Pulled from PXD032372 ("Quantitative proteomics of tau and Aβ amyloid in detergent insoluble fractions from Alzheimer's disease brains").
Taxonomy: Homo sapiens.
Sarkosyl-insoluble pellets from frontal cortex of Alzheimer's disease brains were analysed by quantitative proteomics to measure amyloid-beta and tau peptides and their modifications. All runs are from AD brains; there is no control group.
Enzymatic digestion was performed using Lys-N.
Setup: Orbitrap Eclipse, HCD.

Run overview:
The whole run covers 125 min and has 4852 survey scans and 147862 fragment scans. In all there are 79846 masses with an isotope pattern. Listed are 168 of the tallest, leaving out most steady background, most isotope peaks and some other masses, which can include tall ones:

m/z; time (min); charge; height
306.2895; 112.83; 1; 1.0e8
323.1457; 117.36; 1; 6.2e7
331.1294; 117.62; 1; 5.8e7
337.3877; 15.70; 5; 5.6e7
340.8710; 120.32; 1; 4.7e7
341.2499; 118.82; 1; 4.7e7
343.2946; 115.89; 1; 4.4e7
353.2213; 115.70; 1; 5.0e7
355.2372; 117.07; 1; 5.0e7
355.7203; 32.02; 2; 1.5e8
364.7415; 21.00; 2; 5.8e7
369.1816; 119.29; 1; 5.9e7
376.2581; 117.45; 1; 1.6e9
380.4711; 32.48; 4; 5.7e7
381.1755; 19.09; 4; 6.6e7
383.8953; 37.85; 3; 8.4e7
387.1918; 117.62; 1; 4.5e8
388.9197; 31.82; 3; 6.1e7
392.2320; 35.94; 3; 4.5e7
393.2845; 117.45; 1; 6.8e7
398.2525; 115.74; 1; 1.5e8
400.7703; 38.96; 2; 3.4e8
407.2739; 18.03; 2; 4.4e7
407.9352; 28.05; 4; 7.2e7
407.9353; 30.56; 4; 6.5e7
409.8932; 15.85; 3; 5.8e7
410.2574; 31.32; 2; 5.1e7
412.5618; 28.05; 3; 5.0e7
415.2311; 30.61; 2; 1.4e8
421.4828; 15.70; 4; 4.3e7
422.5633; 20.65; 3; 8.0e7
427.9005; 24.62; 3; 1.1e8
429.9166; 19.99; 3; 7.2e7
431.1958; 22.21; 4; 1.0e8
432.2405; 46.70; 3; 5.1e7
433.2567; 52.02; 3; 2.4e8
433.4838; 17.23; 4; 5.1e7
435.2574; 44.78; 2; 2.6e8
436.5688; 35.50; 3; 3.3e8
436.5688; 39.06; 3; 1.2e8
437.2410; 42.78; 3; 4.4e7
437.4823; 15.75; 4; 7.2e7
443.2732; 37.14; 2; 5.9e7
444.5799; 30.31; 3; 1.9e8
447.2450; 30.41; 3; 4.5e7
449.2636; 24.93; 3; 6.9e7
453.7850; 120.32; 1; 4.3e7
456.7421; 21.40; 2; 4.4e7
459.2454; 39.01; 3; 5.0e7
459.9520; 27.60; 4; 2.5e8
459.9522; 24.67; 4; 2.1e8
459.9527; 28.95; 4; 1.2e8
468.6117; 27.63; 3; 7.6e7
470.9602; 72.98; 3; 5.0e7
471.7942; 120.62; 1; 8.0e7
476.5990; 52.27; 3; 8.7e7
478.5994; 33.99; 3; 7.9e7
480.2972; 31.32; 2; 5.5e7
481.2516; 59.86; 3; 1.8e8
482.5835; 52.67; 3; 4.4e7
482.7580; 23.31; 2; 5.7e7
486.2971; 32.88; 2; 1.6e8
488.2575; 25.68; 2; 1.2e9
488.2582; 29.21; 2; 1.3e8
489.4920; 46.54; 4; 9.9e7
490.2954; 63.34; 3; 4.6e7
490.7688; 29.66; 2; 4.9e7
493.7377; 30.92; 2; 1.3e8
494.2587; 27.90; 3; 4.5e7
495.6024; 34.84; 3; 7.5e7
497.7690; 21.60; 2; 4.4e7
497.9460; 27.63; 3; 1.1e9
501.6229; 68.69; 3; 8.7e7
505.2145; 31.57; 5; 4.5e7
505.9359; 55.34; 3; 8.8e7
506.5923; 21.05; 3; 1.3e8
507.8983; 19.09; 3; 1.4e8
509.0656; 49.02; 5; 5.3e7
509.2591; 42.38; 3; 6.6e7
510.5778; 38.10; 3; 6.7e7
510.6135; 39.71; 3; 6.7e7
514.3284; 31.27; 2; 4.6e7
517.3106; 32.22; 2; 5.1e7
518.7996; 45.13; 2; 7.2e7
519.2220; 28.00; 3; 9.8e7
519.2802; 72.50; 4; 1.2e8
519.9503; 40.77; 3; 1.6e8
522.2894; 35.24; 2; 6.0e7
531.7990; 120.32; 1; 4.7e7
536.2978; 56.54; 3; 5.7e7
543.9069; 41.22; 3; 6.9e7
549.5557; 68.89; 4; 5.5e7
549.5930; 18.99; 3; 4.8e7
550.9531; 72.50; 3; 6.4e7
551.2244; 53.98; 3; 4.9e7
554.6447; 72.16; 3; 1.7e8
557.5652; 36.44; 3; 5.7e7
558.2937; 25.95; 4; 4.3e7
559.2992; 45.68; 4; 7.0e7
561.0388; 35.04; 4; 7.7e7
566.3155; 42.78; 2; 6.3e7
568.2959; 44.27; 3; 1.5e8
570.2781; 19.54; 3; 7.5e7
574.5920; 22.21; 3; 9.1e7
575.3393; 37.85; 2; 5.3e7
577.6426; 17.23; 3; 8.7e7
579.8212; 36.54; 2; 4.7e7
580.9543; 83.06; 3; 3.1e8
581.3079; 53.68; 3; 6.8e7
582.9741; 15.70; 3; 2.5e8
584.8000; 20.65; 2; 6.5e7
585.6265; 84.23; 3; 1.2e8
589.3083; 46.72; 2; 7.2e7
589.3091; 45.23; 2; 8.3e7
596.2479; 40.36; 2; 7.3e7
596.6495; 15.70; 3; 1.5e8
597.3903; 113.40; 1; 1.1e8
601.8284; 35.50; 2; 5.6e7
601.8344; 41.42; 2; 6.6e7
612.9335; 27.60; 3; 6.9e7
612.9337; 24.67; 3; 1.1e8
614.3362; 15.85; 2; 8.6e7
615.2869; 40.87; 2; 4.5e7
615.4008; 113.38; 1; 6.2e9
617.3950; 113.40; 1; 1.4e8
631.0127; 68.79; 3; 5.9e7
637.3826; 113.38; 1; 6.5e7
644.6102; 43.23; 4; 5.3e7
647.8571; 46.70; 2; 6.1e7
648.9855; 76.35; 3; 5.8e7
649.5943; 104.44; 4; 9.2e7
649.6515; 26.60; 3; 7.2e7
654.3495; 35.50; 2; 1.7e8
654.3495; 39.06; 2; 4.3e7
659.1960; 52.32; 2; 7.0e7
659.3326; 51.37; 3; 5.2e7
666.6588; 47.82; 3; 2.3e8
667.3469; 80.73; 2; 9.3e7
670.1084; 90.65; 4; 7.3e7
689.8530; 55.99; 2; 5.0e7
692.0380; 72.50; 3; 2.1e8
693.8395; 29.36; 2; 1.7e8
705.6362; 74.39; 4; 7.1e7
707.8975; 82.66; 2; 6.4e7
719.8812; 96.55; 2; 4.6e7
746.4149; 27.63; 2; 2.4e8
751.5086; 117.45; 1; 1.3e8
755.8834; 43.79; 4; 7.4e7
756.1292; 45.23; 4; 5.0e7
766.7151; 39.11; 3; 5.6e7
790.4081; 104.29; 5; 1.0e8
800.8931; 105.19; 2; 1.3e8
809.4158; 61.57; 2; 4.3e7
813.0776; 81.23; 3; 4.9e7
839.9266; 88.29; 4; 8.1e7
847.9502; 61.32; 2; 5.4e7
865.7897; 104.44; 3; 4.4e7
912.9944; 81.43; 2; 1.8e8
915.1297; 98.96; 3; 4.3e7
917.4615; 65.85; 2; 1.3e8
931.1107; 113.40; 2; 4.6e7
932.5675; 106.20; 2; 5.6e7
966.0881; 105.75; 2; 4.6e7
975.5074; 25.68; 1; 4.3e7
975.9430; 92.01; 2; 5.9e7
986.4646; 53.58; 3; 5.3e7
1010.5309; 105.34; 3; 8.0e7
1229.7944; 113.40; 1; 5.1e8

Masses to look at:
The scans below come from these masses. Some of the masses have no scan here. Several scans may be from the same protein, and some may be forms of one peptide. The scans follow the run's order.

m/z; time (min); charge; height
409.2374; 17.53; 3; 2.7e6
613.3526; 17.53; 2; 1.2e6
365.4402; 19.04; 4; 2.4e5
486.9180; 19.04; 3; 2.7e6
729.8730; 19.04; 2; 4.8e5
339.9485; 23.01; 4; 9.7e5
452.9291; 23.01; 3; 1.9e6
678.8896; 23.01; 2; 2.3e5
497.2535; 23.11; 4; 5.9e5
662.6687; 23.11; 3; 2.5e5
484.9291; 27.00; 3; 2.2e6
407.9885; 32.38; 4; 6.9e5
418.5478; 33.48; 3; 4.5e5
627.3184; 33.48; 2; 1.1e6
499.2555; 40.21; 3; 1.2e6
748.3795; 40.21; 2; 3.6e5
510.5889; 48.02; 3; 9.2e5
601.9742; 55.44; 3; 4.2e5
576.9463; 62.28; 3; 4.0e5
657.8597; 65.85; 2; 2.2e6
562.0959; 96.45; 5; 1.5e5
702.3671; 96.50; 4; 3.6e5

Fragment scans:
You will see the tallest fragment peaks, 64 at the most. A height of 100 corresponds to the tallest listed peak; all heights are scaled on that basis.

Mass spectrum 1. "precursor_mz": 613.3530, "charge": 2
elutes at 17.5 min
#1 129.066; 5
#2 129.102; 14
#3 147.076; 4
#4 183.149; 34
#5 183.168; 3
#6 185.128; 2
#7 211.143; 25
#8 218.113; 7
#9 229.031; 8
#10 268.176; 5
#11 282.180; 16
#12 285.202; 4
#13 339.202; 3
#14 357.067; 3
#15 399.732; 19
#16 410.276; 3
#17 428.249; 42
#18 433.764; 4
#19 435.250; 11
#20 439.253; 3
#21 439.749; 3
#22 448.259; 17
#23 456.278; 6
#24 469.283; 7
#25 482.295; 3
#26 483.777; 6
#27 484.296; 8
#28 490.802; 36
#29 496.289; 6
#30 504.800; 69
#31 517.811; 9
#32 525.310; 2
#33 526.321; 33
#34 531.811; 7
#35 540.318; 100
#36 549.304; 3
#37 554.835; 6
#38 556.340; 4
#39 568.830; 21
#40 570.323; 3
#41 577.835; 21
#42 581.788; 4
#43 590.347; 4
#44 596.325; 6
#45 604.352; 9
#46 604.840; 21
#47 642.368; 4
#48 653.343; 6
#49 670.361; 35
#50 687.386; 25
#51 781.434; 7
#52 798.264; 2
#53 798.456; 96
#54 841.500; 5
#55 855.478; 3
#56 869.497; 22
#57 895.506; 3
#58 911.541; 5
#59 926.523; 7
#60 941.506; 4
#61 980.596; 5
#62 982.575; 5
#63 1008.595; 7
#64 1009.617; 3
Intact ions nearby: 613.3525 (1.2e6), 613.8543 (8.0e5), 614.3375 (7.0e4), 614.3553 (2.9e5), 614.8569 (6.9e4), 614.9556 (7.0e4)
Rank 1: KRAQGEKPLAGA, 99%
From: S-adenosylhomocysteine hydrolase-like protein 1 (AHCYL1, O43865) (or a close relative)
Peaks accounted for: b10++ 540.318; b7 798.456; b9++ 504.800; y5 428.249; b6 670.361; int(PL-CO) 183.149; int(PL) 211.143; b11++ 568.830; parent-NH3++ 604.840; b7++ 399.732; b8++ 448.259; int(PLA) 282.180; parent-H2O++ 604.352; b4 484.296; b10-NH3++ 531.811; b7-NH3 781.434; y3 218.113; b9 1008.595; b6-NH3 653.343; b9-NH3++ 496.289; b2-NH3 268.176; y2-H2O 129.066; a9 980.596; b2 285.202; y2 147.076; a6 642.368; y6 556.340; y10 941.506; int(KPLA) 410.276; b8-H2O++ 439.253; b8-NH3++ 439.749; int(PLAG) 339.202; y11++ 549.304; b8 895.506; int(LA) 185.128

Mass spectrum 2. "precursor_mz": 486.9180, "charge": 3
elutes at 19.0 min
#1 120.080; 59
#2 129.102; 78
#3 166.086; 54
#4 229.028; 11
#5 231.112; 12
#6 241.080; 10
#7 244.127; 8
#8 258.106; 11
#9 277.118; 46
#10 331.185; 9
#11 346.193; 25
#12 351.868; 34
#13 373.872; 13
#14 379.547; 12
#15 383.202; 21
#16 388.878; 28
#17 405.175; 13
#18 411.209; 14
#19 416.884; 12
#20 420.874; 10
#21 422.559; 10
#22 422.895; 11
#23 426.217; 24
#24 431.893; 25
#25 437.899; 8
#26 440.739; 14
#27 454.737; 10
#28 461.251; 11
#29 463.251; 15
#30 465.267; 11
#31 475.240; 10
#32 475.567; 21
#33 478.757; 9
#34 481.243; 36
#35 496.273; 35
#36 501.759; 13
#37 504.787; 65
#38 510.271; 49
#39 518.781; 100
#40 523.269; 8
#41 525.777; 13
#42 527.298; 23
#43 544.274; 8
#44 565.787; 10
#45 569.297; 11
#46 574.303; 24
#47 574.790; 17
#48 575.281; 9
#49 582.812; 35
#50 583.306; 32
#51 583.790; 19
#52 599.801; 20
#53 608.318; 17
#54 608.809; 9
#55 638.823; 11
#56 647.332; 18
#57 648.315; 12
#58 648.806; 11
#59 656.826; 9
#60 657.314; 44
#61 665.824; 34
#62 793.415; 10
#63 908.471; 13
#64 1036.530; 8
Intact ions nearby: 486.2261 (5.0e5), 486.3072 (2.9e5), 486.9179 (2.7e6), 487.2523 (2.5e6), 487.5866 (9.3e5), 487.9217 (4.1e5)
Rank 1: KDKSGRLNHQEF, 99%
From: Spectrin alpha chain, non-erythrocytic 1 (SPTAN1, Q13813)
Peaks accounted for: b9++ 518.781; imm(F) 120.080; y1 166.086; b9-NH3++ 510.271; y2-H2O 277.118; y11-NH3++ 657.314; parent-NH3+++ 481.243; b10++ 582.812; y11++ 665.824; b10-NH3++ 574.303; y10-NH3++ 599.801; b11++ 647.332; y10++ 608.318; y3-H2O 405.175; b11-NH3++ 638.823; int(QE) 258.106; y11-H2O++ 656.826; y9++ 544.274; b2 244.127

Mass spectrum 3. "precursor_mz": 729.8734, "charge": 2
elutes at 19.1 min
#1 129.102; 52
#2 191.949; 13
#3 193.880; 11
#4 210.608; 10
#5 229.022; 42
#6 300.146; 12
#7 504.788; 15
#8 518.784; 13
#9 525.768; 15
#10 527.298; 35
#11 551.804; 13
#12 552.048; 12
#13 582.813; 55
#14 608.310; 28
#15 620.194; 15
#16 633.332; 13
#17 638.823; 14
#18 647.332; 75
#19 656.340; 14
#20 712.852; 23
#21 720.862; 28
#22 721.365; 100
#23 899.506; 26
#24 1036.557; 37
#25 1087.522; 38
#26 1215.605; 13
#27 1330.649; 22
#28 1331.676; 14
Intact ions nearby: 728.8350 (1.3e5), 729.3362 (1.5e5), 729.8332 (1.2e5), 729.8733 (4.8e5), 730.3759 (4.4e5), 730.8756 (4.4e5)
The same neutral mass as scan 2, at another charge and at about the same time. Recurring here: that scan's b9++, b10++, b11++ and y10++.
Rank 1: KDKSGRLNHQEF, 99%
From: Spectrin alpha chain, non-erythrocytic 1 (SPTAN1, Q13813)
Peaks accounted for: parent-NH3++ 721.365; b11++ 647.332; b10++ 582.813; y9 1087.522; b9 1036.557; parent-H2O++ 720.862; y10++ 608.310; b8 899.506; y11 1330.649; b11-NH3++ 638.823; y10 1215.605; b9++ 518.784

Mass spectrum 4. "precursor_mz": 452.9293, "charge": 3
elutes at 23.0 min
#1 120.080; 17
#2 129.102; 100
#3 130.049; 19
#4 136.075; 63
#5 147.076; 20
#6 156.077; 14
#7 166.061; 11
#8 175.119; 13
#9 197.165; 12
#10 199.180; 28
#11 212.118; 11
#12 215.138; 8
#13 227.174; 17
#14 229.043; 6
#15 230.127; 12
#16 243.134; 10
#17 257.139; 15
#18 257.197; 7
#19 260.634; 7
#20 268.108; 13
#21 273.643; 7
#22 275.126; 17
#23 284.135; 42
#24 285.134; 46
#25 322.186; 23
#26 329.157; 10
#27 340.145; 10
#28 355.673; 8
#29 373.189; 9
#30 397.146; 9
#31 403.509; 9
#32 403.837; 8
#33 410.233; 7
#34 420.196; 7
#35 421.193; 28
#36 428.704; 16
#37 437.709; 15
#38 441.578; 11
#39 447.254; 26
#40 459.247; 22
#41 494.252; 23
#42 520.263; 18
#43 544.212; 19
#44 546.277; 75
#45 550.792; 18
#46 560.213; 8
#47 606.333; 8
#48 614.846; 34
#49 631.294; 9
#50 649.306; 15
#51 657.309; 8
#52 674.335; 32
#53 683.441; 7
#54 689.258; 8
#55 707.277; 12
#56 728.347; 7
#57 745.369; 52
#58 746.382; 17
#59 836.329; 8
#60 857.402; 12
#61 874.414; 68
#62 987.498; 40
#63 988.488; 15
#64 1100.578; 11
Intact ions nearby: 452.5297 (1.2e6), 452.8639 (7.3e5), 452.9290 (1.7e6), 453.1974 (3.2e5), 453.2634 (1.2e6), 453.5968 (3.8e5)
Rank 1: KKLLEAQSHFR, 99%
From: Spectrin alpha chain, non-erythrocytic 1 (SPTAN1, Q13813)
Peaks accounted for: b2++ 129.102; y4 546.277; y7 874.414; y6 745.369; int(HF) 285.134; y8 987.498; y10++ 614.846; y5 674.335; int(LL-CO) 199.180; parent-NH3+++ 447.254; y8++ 494.252; y2 322.186; y3 459.247; y9++ 550.792; int(LL) 227.174; imm(F) 120.080; y7-H2O++ 428.704; int(HF-CO) 257.139; y7++ 437.709; y1 175.119; y3++ 230.127; y9 1100.578; int(LE) 243.134; y5-NH3++ 329.157; y6++ 373.189; int(LE-CO) 215.138; y10-NH3++ 606.333; y5-NH3 657.309; b2 257.197; b6 683.441; y4++ 273.643; y10+++ 410.233; y6-NH3 728.347

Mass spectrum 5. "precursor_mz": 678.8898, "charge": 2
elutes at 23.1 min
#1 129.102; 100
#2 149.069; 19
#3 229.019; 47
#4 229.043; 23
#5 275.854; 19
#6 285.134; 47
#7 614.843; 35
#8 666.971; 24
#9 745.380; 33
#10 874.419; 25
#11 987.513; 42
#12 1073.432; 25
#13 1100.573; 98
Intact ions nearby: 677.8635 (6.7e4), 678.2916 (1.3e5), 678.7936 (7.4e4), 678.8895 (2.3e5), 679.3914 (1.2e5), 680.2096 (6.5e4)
Same neutral mass as scan 4, in a different charge state and at about the same time. Recurring here: scan 4's y6, y7, y8, y9 and y10++.
Rank 1: KKLLEAQSHFR, 99%
From: Spectrin alpha chain, non-erythrocytic 1 (SPTAN1, Q13813)
Peaks accounted for: y9 1100.573; int(HF) 285.134; y8 987.513; y10++ 614.843; y6 745.380; y7 874.419

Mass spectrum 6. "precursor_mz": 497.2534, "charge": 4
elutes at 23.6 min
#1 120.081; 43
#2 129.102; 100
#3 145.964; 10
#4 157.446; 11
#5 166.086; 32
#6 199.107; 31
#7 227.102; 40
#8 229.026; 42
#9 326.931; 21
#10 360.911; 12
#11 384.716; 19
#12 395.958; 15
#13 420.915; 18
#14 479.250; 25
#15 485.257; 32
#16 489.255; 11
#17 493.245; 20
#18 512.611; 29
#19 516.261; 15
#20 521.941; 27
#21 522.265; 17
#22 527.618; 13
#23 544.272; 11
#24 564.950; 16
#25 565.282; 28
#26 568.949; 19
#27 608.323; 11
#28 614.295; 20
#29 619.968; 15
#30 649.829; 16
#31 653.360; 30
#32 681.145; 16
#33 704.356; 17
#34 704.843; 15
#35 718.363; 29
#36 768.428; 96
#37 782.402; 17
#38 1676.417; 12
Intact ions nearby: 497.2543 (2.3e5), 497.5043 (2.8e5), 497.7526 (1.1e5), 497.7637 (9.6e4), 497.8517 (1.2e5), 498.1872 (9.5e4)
Against scan 2, this peptide measures about 527.25 Da heavier. The peaks in common include that scan's y1, y9++ and y10++. Moved by the same mass, divided by the ion's charge: scan 2's b9++ to 782.402 (b13++ here).
Rank 1: KHFDKDKSGRLNHQEF, 90%
From: Spectrin alpha chain, non-erythrocytic 1 (SPTAN1, Q13813)
Peaks accounted for: imm(F) 120.081; y1 166.086; b13+++ 521.941; b9++ 522.265; b13++ 782.402; y15+++ 619.968; y10++ 608.323; y9++ 544.272

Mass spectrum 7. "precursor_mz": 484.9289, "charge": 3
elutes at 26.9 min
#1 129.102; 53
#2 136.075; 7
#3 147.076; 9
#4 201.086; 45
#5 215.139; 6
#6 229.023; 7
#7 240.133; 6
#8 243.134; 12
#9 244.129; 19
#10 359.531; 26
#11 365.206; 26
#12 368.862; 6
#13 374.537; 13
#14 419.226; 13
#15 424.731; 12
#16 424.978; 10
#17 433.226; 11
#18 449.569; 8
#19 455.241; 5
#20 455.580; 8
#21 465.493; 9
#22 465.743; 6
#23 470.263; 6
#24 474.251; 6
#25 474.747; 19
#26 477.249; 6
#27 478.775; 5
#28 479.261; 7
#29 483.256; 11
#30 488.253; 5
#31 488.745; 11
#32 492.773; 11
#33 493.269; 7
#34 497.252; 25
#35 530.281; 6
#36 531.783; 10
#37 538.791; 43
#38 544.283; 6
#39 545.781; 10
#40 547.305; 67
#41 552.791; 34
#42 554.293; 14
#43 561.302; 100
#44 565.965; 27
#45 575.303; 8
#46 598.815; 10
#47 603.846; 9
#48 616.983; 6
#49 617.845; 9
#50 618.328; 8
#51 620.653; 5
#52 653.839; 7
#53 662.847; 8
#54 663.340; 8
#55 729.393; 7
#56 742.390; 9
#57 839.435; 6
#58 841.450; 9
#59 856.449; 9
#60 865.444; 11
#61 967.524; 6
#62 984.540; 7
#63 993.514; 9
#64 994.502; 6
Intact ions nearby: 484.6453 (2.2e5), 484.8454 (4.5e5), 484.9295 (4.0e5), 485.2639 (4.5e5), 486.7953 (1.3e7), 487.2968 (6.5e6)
Rank 1: KQLQVRC(cam)AHIEA, 90%
From: Nucleosome assembly protein 1-like 4 (NAP1L4, Q99733)
Peaks accounted for: b9++ 561.302; y2-H2O 201.086; b9-NH3++ 552.791; b8++ 492.773; y10++ 598.815; b10++ 617.845; y11++ 662.847; b8 984.540; y11-H2O++ 653.839; b2-NH3 240.133

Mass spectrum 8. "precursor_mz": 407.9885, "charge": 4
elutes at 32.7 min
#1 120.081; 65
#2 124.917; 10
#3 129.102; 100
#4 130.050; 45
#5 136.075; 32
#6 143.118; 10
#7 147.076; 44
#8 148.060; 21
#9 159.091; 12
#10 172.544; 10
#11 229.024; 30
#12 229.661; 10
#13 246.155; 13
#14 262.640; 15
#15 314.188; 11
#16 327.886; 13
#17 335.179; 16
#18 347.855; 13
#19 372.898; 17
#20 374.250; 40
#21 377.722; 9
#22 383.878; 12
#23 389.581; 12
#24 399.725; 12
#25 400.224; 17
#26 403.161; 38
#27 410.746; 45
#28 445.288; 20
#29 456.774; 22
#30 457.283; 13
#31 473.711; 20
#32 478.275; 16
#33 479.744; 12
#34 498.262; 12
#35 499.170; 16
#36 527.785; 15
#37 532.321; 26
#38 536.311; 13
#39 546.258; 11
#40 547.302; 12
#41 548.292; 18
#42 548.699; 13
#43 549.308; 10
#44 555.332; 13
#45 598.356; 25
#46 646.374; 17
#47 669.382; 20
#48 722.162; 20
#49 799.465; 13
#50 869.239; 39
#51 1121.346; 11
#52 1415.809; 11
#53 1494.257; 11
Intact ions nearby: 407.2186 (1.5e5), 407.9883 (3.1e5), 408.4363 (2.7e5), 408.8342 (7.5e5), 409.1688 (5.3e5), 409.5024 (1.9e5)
Rank 1: KRWSQLLANSAARK, 99%
From: Spectrin alpha chain, non-erythrocytic 1 (SPTAN1, Q13813)
Peaks accounted for: y1-H2O 129.102; y3 374.250; y5 532.321; b7++ 456.774; y4 445.288; y6 646.374; b5-NH3++ 335.179; y10++ 536.311; b6 799.465; imm(W) 159.091; b9++ 549.308

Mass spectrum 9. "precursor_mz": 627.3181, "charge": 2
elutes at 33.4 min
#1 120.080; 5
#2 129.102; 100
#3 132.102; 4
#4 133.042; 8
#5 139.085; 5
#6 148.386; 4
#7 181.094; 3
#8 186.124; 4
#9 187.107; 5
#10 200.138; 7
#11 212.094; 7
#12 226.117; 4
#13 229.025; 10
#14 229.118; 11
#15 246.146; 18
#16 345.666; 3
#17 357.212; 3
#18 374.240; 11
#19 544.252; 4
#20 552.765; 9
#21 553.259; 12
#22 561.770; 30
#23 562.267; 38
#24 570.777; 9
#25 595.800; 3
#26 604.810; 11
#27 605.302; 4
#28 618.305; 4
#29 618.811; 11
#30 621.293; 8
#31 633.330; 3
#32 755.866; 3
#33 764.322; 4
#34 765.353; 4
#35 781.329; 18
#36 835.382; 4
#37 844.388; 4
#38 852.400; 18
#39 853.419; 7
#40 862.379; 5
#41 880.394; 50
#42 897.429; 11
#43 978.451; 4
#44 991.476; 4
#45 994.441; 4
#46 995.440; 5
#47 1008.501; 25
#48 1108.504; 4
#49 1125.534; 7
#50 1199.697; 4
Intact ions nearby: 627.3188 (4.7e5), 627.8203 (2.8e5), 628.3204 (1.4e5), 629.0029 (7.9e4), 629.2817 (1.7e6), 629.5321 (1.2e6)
Rank 1: KGSSNFC(cam)VKNI, 99%
From: S-adenosylhomocysteine hydrolase-like protein 1 (AHCYL1, O43865)
Peaks accounted for: b8 880.394; b10++ M+1 562.267; b10++ 561.770; b9 1008.501; b7 781.329; a8 852.400; y2 246.146; b10-NH3++ 553.259; parent-NH3++ 618.811; y3 374.240; y2-NH3 229.118; b10-H2O++ 552.765; b6 621.293; imm(C(cam)) 133.042; y10 1125.534; imm(F) 120.080; b8-H2O 862.379; b9-NH3 991.476; b2 186.124; y10-NH3 1108.504; y1 132.102; y3-NH3 357.212; y5 633.330

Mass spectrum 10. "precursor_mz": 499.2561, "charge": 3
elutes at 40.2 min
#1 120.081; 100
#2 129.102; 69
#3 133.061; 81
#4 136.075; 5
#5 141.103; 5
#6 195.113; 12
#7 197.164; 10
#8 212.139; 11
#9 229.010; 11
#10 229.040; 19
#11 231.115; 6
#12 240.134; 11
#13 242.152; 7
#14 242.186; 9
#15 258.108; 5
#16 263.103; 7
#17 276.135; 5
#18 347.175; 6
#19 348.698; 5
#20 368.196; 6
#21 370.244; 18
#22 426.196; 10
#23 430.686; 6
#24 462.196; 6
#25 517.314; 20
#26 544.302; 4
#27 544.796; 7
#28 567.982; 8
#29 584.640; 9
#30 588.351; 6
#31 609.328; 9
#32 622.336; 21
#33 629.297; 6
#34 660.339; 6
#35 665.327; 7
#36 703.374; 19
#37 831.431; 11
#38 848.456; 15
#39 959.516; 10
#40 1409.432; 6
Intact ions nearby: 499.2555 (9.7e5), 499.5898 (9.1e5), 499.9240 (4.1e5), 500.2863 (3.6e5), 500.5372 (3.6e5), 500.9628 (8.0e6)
Rank 1: KIQFADQKQEFN, 99%
From: a variant or close relative of S-adenosylhomocysteine hydrolase-like protein 1 (AHCYL1, O43865)
Peaks accounted for: imm(F) 120.081; y1 133.061; b4 517.314; b6 703.374; b3 370.244; b7 831.431; b8 959.516; b2 242.186; y2-NH3 263.103; int(IQ) 242.152; y5 665.327; b5 588.351; int(QFAD) 462.196; int(QE) 258.108; int(QF) 276.135; b9++ 544.302

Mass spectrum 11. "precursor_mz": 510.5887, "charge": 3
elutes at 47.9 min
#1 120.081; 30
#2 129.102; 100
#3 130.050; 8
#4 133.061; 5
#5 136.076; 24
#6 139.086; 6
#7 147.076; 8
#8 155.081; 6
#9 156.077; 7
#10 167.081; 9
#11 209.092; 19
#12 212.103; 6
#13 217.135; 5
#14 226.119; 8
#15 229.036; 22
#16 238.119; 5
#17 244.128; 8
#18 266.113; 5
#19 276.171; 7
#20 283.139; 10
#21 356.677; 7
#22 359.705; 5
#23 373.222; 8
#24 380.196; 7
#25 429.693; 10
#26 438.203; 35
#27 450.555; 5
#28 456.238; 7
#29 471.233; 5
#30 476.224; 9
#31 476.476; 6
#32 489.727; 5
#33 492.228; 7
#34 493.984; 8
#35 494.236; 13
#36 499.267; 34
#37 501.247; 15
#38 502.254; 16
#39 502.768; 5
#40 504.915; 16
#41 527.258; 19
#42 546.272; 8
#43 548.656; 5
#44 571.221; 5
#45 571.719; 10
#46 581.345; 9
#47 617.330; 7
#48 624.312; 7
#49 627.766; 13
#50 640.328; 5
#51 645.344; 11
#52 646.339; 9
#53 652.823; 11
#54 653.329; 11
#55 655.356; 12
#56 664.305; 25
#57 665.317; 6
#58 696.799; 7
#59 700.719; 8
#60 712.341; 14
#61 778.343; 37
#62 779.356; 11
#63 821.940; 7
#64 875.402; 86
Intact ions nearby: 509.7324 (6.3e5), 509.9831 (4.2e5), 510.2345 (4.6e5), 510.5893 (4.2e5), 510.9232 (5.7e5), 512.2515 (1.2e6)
Rank 1: KN(-nh3)GPFKPNYYRY, 75%
From: S-adenosylhomocysteine hydrolase-like protein 1 (AHCYL1, O43865) (or a close relative), if the peptide is right
Peaks accounted for: y6 875.402; y5 778.343; y6++ 438.203; a5 499.267; imm(F) 120.081; y4 664.305; imm(Y) 136.076; b2-NH3 209.092; b5 527.258; parent-NH3+++ 504.915; y7++ 502.254; y3 501.247; b6 655.356; y10++ M+1 653.329; y10++ 652.823; y6-NH3++ 429.693; b3 283.139; b2 226.119; int(PFK) 373.222; y9++ 624.312; b4 380.196; int(FK) 276.171; int(GP) 155.081; int(PN) 212.103; b3-NH3 266.113

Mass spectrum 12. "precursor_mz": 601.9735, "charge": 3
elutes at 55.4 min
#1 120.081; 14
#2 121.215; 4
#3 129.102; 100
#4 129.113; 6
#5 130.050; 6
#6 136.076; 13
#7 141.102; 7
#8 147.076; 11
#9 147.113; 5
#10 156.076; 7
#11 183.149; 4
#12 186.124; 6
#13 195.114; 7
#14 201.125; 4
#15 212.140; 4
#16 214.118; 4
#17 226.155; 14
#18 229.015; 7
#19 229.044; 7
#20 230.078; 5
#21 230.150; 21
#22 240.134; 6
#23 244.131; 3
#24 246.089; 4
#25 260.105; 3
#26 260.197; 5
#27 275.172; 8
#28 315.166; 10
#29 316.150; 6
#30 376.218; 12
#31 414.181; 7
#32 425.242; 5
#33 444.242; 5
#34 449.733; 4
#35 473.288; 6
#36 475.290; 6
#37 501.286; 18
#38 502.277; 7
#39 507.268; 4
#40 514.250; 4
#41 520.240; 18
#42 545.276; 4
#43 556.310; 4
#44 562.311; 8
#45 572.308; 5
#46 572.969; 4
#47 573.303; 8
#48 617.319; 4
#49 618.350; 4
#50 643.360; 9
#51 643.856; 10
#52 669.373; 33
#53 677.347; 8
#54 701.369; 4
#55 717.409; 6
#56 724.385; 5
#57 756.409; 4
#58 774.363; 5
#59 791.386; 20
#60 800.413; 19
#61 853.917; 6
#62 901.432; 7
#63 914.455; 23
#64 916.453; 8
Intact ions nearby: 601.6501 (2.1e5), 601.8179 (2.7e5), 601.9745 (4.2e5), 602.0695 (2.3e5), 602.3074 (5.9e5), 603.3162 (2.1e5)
Rank 1: KLC(cam)VPAMNVNDSVTKQ, 99%
From: S-adenosylhomocysteine hydrolase-like protein 1 (AHCYL1, O43865) (or a close relative)
Peaks accounted for: b6 669.373; b8 914.455; y7 791.386; b7 800.413; b4 501.286; y3 376.218; y1 147.076; y6 677.347; y2 275.172; y5 562.311; int(PAMN) 414.181; y1-NH3 130.050; y4 475.290; a4 473.288; y7-NH3 774.363; b9++ 507.268

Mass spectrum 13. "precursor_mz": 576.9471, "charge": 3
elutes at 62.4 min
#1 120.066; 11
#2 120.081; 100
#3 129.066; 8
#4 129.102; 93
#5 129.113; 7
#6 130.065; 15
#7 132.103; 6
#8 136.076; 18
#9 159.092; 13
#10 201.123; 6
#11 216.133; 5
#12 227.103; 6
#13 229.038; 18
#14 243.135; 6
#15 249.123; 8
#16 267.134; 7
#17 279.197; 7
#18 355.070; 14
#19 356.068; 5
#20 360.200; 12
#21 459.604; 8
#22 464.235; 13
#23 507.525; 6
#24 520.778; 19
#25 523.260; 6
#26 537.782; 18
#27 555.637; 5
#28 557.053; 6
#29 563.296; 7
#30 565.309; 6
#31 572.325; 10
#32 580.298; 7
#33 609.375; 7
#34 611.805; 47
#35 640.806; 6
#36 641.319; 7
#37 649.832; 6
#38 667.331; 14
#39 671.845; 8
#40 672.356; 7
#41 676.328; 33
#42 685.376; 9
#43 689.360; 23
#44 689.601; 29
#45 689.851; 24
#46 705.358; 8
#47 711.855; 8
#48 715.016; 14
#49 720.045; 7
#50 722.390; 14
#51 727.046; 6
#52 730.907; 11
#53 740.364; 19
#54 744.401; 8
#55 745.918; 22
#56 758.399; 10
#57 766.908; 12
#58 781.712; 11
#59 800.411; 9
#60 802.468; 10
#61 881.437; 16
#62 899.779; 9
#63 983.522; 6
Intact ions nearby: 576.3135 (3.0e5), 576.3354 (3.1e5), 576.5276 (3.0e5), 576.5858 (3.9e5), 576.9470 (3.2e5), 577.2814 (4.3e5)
Rank 1: KKQIQFADDMQEFT, 90%
From: S-adenosylhomocysteine hydrolase-like protein 1 (AHCYL1, O43865)
Peaks accounted for: imm(F) 120.081; b2++ 129.102; b9++ 537.782; b11++ 667.331; y1 120.066; y2-H2O 249.123; b5-NH3 609.375; y2 267.134

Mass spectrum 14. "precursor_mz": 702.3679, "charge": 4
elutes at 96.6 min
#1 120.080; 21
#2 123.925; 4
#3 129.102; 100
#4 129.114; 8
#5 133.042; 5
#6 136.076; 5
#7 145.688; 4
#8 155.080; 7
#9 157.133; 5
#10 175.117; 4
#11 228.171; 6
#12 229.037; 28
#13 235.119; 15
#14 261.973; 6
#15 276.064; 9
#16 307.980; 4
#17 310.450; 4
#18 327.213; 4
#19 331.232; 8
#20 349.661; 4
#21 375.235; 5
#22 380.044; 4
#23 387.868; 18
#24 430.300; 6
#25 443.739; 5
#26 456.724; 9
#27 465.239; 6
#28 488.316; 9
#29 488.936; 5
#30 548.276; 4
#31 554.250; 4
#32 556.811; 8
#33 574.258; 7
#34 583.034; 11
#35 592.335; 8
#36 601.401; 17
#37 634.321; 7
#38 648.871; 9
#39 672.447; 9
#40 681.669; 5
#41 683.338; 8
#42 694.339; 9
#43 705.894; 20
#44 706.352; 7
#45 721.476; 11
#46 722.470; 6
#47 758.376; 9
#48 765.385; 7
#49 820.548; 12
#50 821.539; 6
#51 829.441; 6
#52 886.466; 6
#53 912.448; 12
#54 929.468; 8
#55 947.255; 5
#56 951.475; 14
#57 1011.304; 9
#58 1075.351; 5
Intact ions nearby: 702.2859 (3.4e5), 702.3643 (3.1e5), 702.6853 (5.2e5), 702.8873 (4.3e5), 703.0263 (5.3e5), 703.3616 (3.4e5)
Rank 1: KQAEFGRREIEIAEQDM(ox)SALISLR, 90%
From: S-adenosylhomocysteine hydrolase-like protein 1 (AHCYL1, O43865)
Peaks accounted for: b2-H2O++ 120.080; y5 601.401; y6 672.447; y4 488.316; b17+++ 683.338; imm(R) 129.114; b16+++ 634.321; b14++ 829.441; y3 375.235; y1 175.117

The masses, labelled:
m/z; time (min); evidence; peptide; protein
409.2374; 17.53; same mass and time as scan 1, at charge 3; KRAQGEKPLAGA; AHCYL1 (or a close relative)
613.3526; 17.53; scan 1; KRAQGEKPLAGA; AHCYL1 (or a close relative)
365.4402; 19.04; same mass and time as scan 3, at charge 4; KDKSGRLNHQEF; SPTAN1
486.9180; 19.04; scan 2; KDKSGRLNHQEF; SPTAN1
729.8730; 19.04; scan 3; KDKSGRLNHQEF; SPTAN1
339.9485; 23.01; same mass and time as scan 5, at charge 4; KKLLEAQSHFR; SPTAN1
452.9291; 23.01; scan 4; KKLLEAQSHFR; SPTAN1
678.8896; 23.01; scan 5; KKLLEAQSHFR; SPTAN1
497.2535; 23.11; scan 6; KHFDKDKSGRLNHQEF; SPTAN1
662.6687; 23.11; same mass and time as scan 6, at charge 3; KHFDKDKSGRLNHQEF; SPTAN1
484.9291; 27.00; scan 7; KQLQVRC(cam)AHIEA; NAP1L4
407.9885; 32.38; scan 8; KRWSQLLANSAARK; SPTAN1
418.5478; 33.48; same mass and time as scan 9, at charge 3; KGSSNFC(cam)VKNI; AHCYL1
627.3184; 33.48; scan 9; KGSSNFC(cam)VKNI; AHCYL1
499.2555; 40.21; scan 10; KIQFADQKQEFN; a variant or close relative of AHCYL1
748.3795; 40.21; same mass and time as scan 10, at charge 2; KIQFADQKQEFN; a variant or close relative of AHCYL1
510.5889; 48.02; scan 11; KN(-nh3)GPFKPNYYRY (uncertain); AHCYL1 (or a close relative), if the peptide is right
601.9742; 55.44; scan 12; KLC(cam)VPAMNVNDSVTKQ; AHCYL1 (or a close relative)
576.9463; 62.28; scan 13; KKQIQFADDMQEFT; AHCYL1
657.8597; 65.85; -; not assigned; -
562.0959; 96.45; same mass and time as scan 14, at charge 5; KQAEFGRREIEIAEQDM(ox)SALISLR; AHCYL1
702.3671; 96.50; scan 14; KQAEFGRREIEIAEQDM(ox)SALISLR; AHCYL1

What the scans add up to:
- Scans 1, 9, 10, 12, 13 and 14: 6 peptides of S-adenosylhomocysteine hydrolase-like protein 1 (AHCYL1, O43865) or of its close relatives. Scan 11 may belong here too.
- Scans 2, 3, 4, 5, 6 and 8: 4 peptides of Spectrin alpha chain, non-erythrocytic 1 (SPTAN1, Q13813). These scans cover residues 2063-2087 and 2333-2348 of its 2472 residues.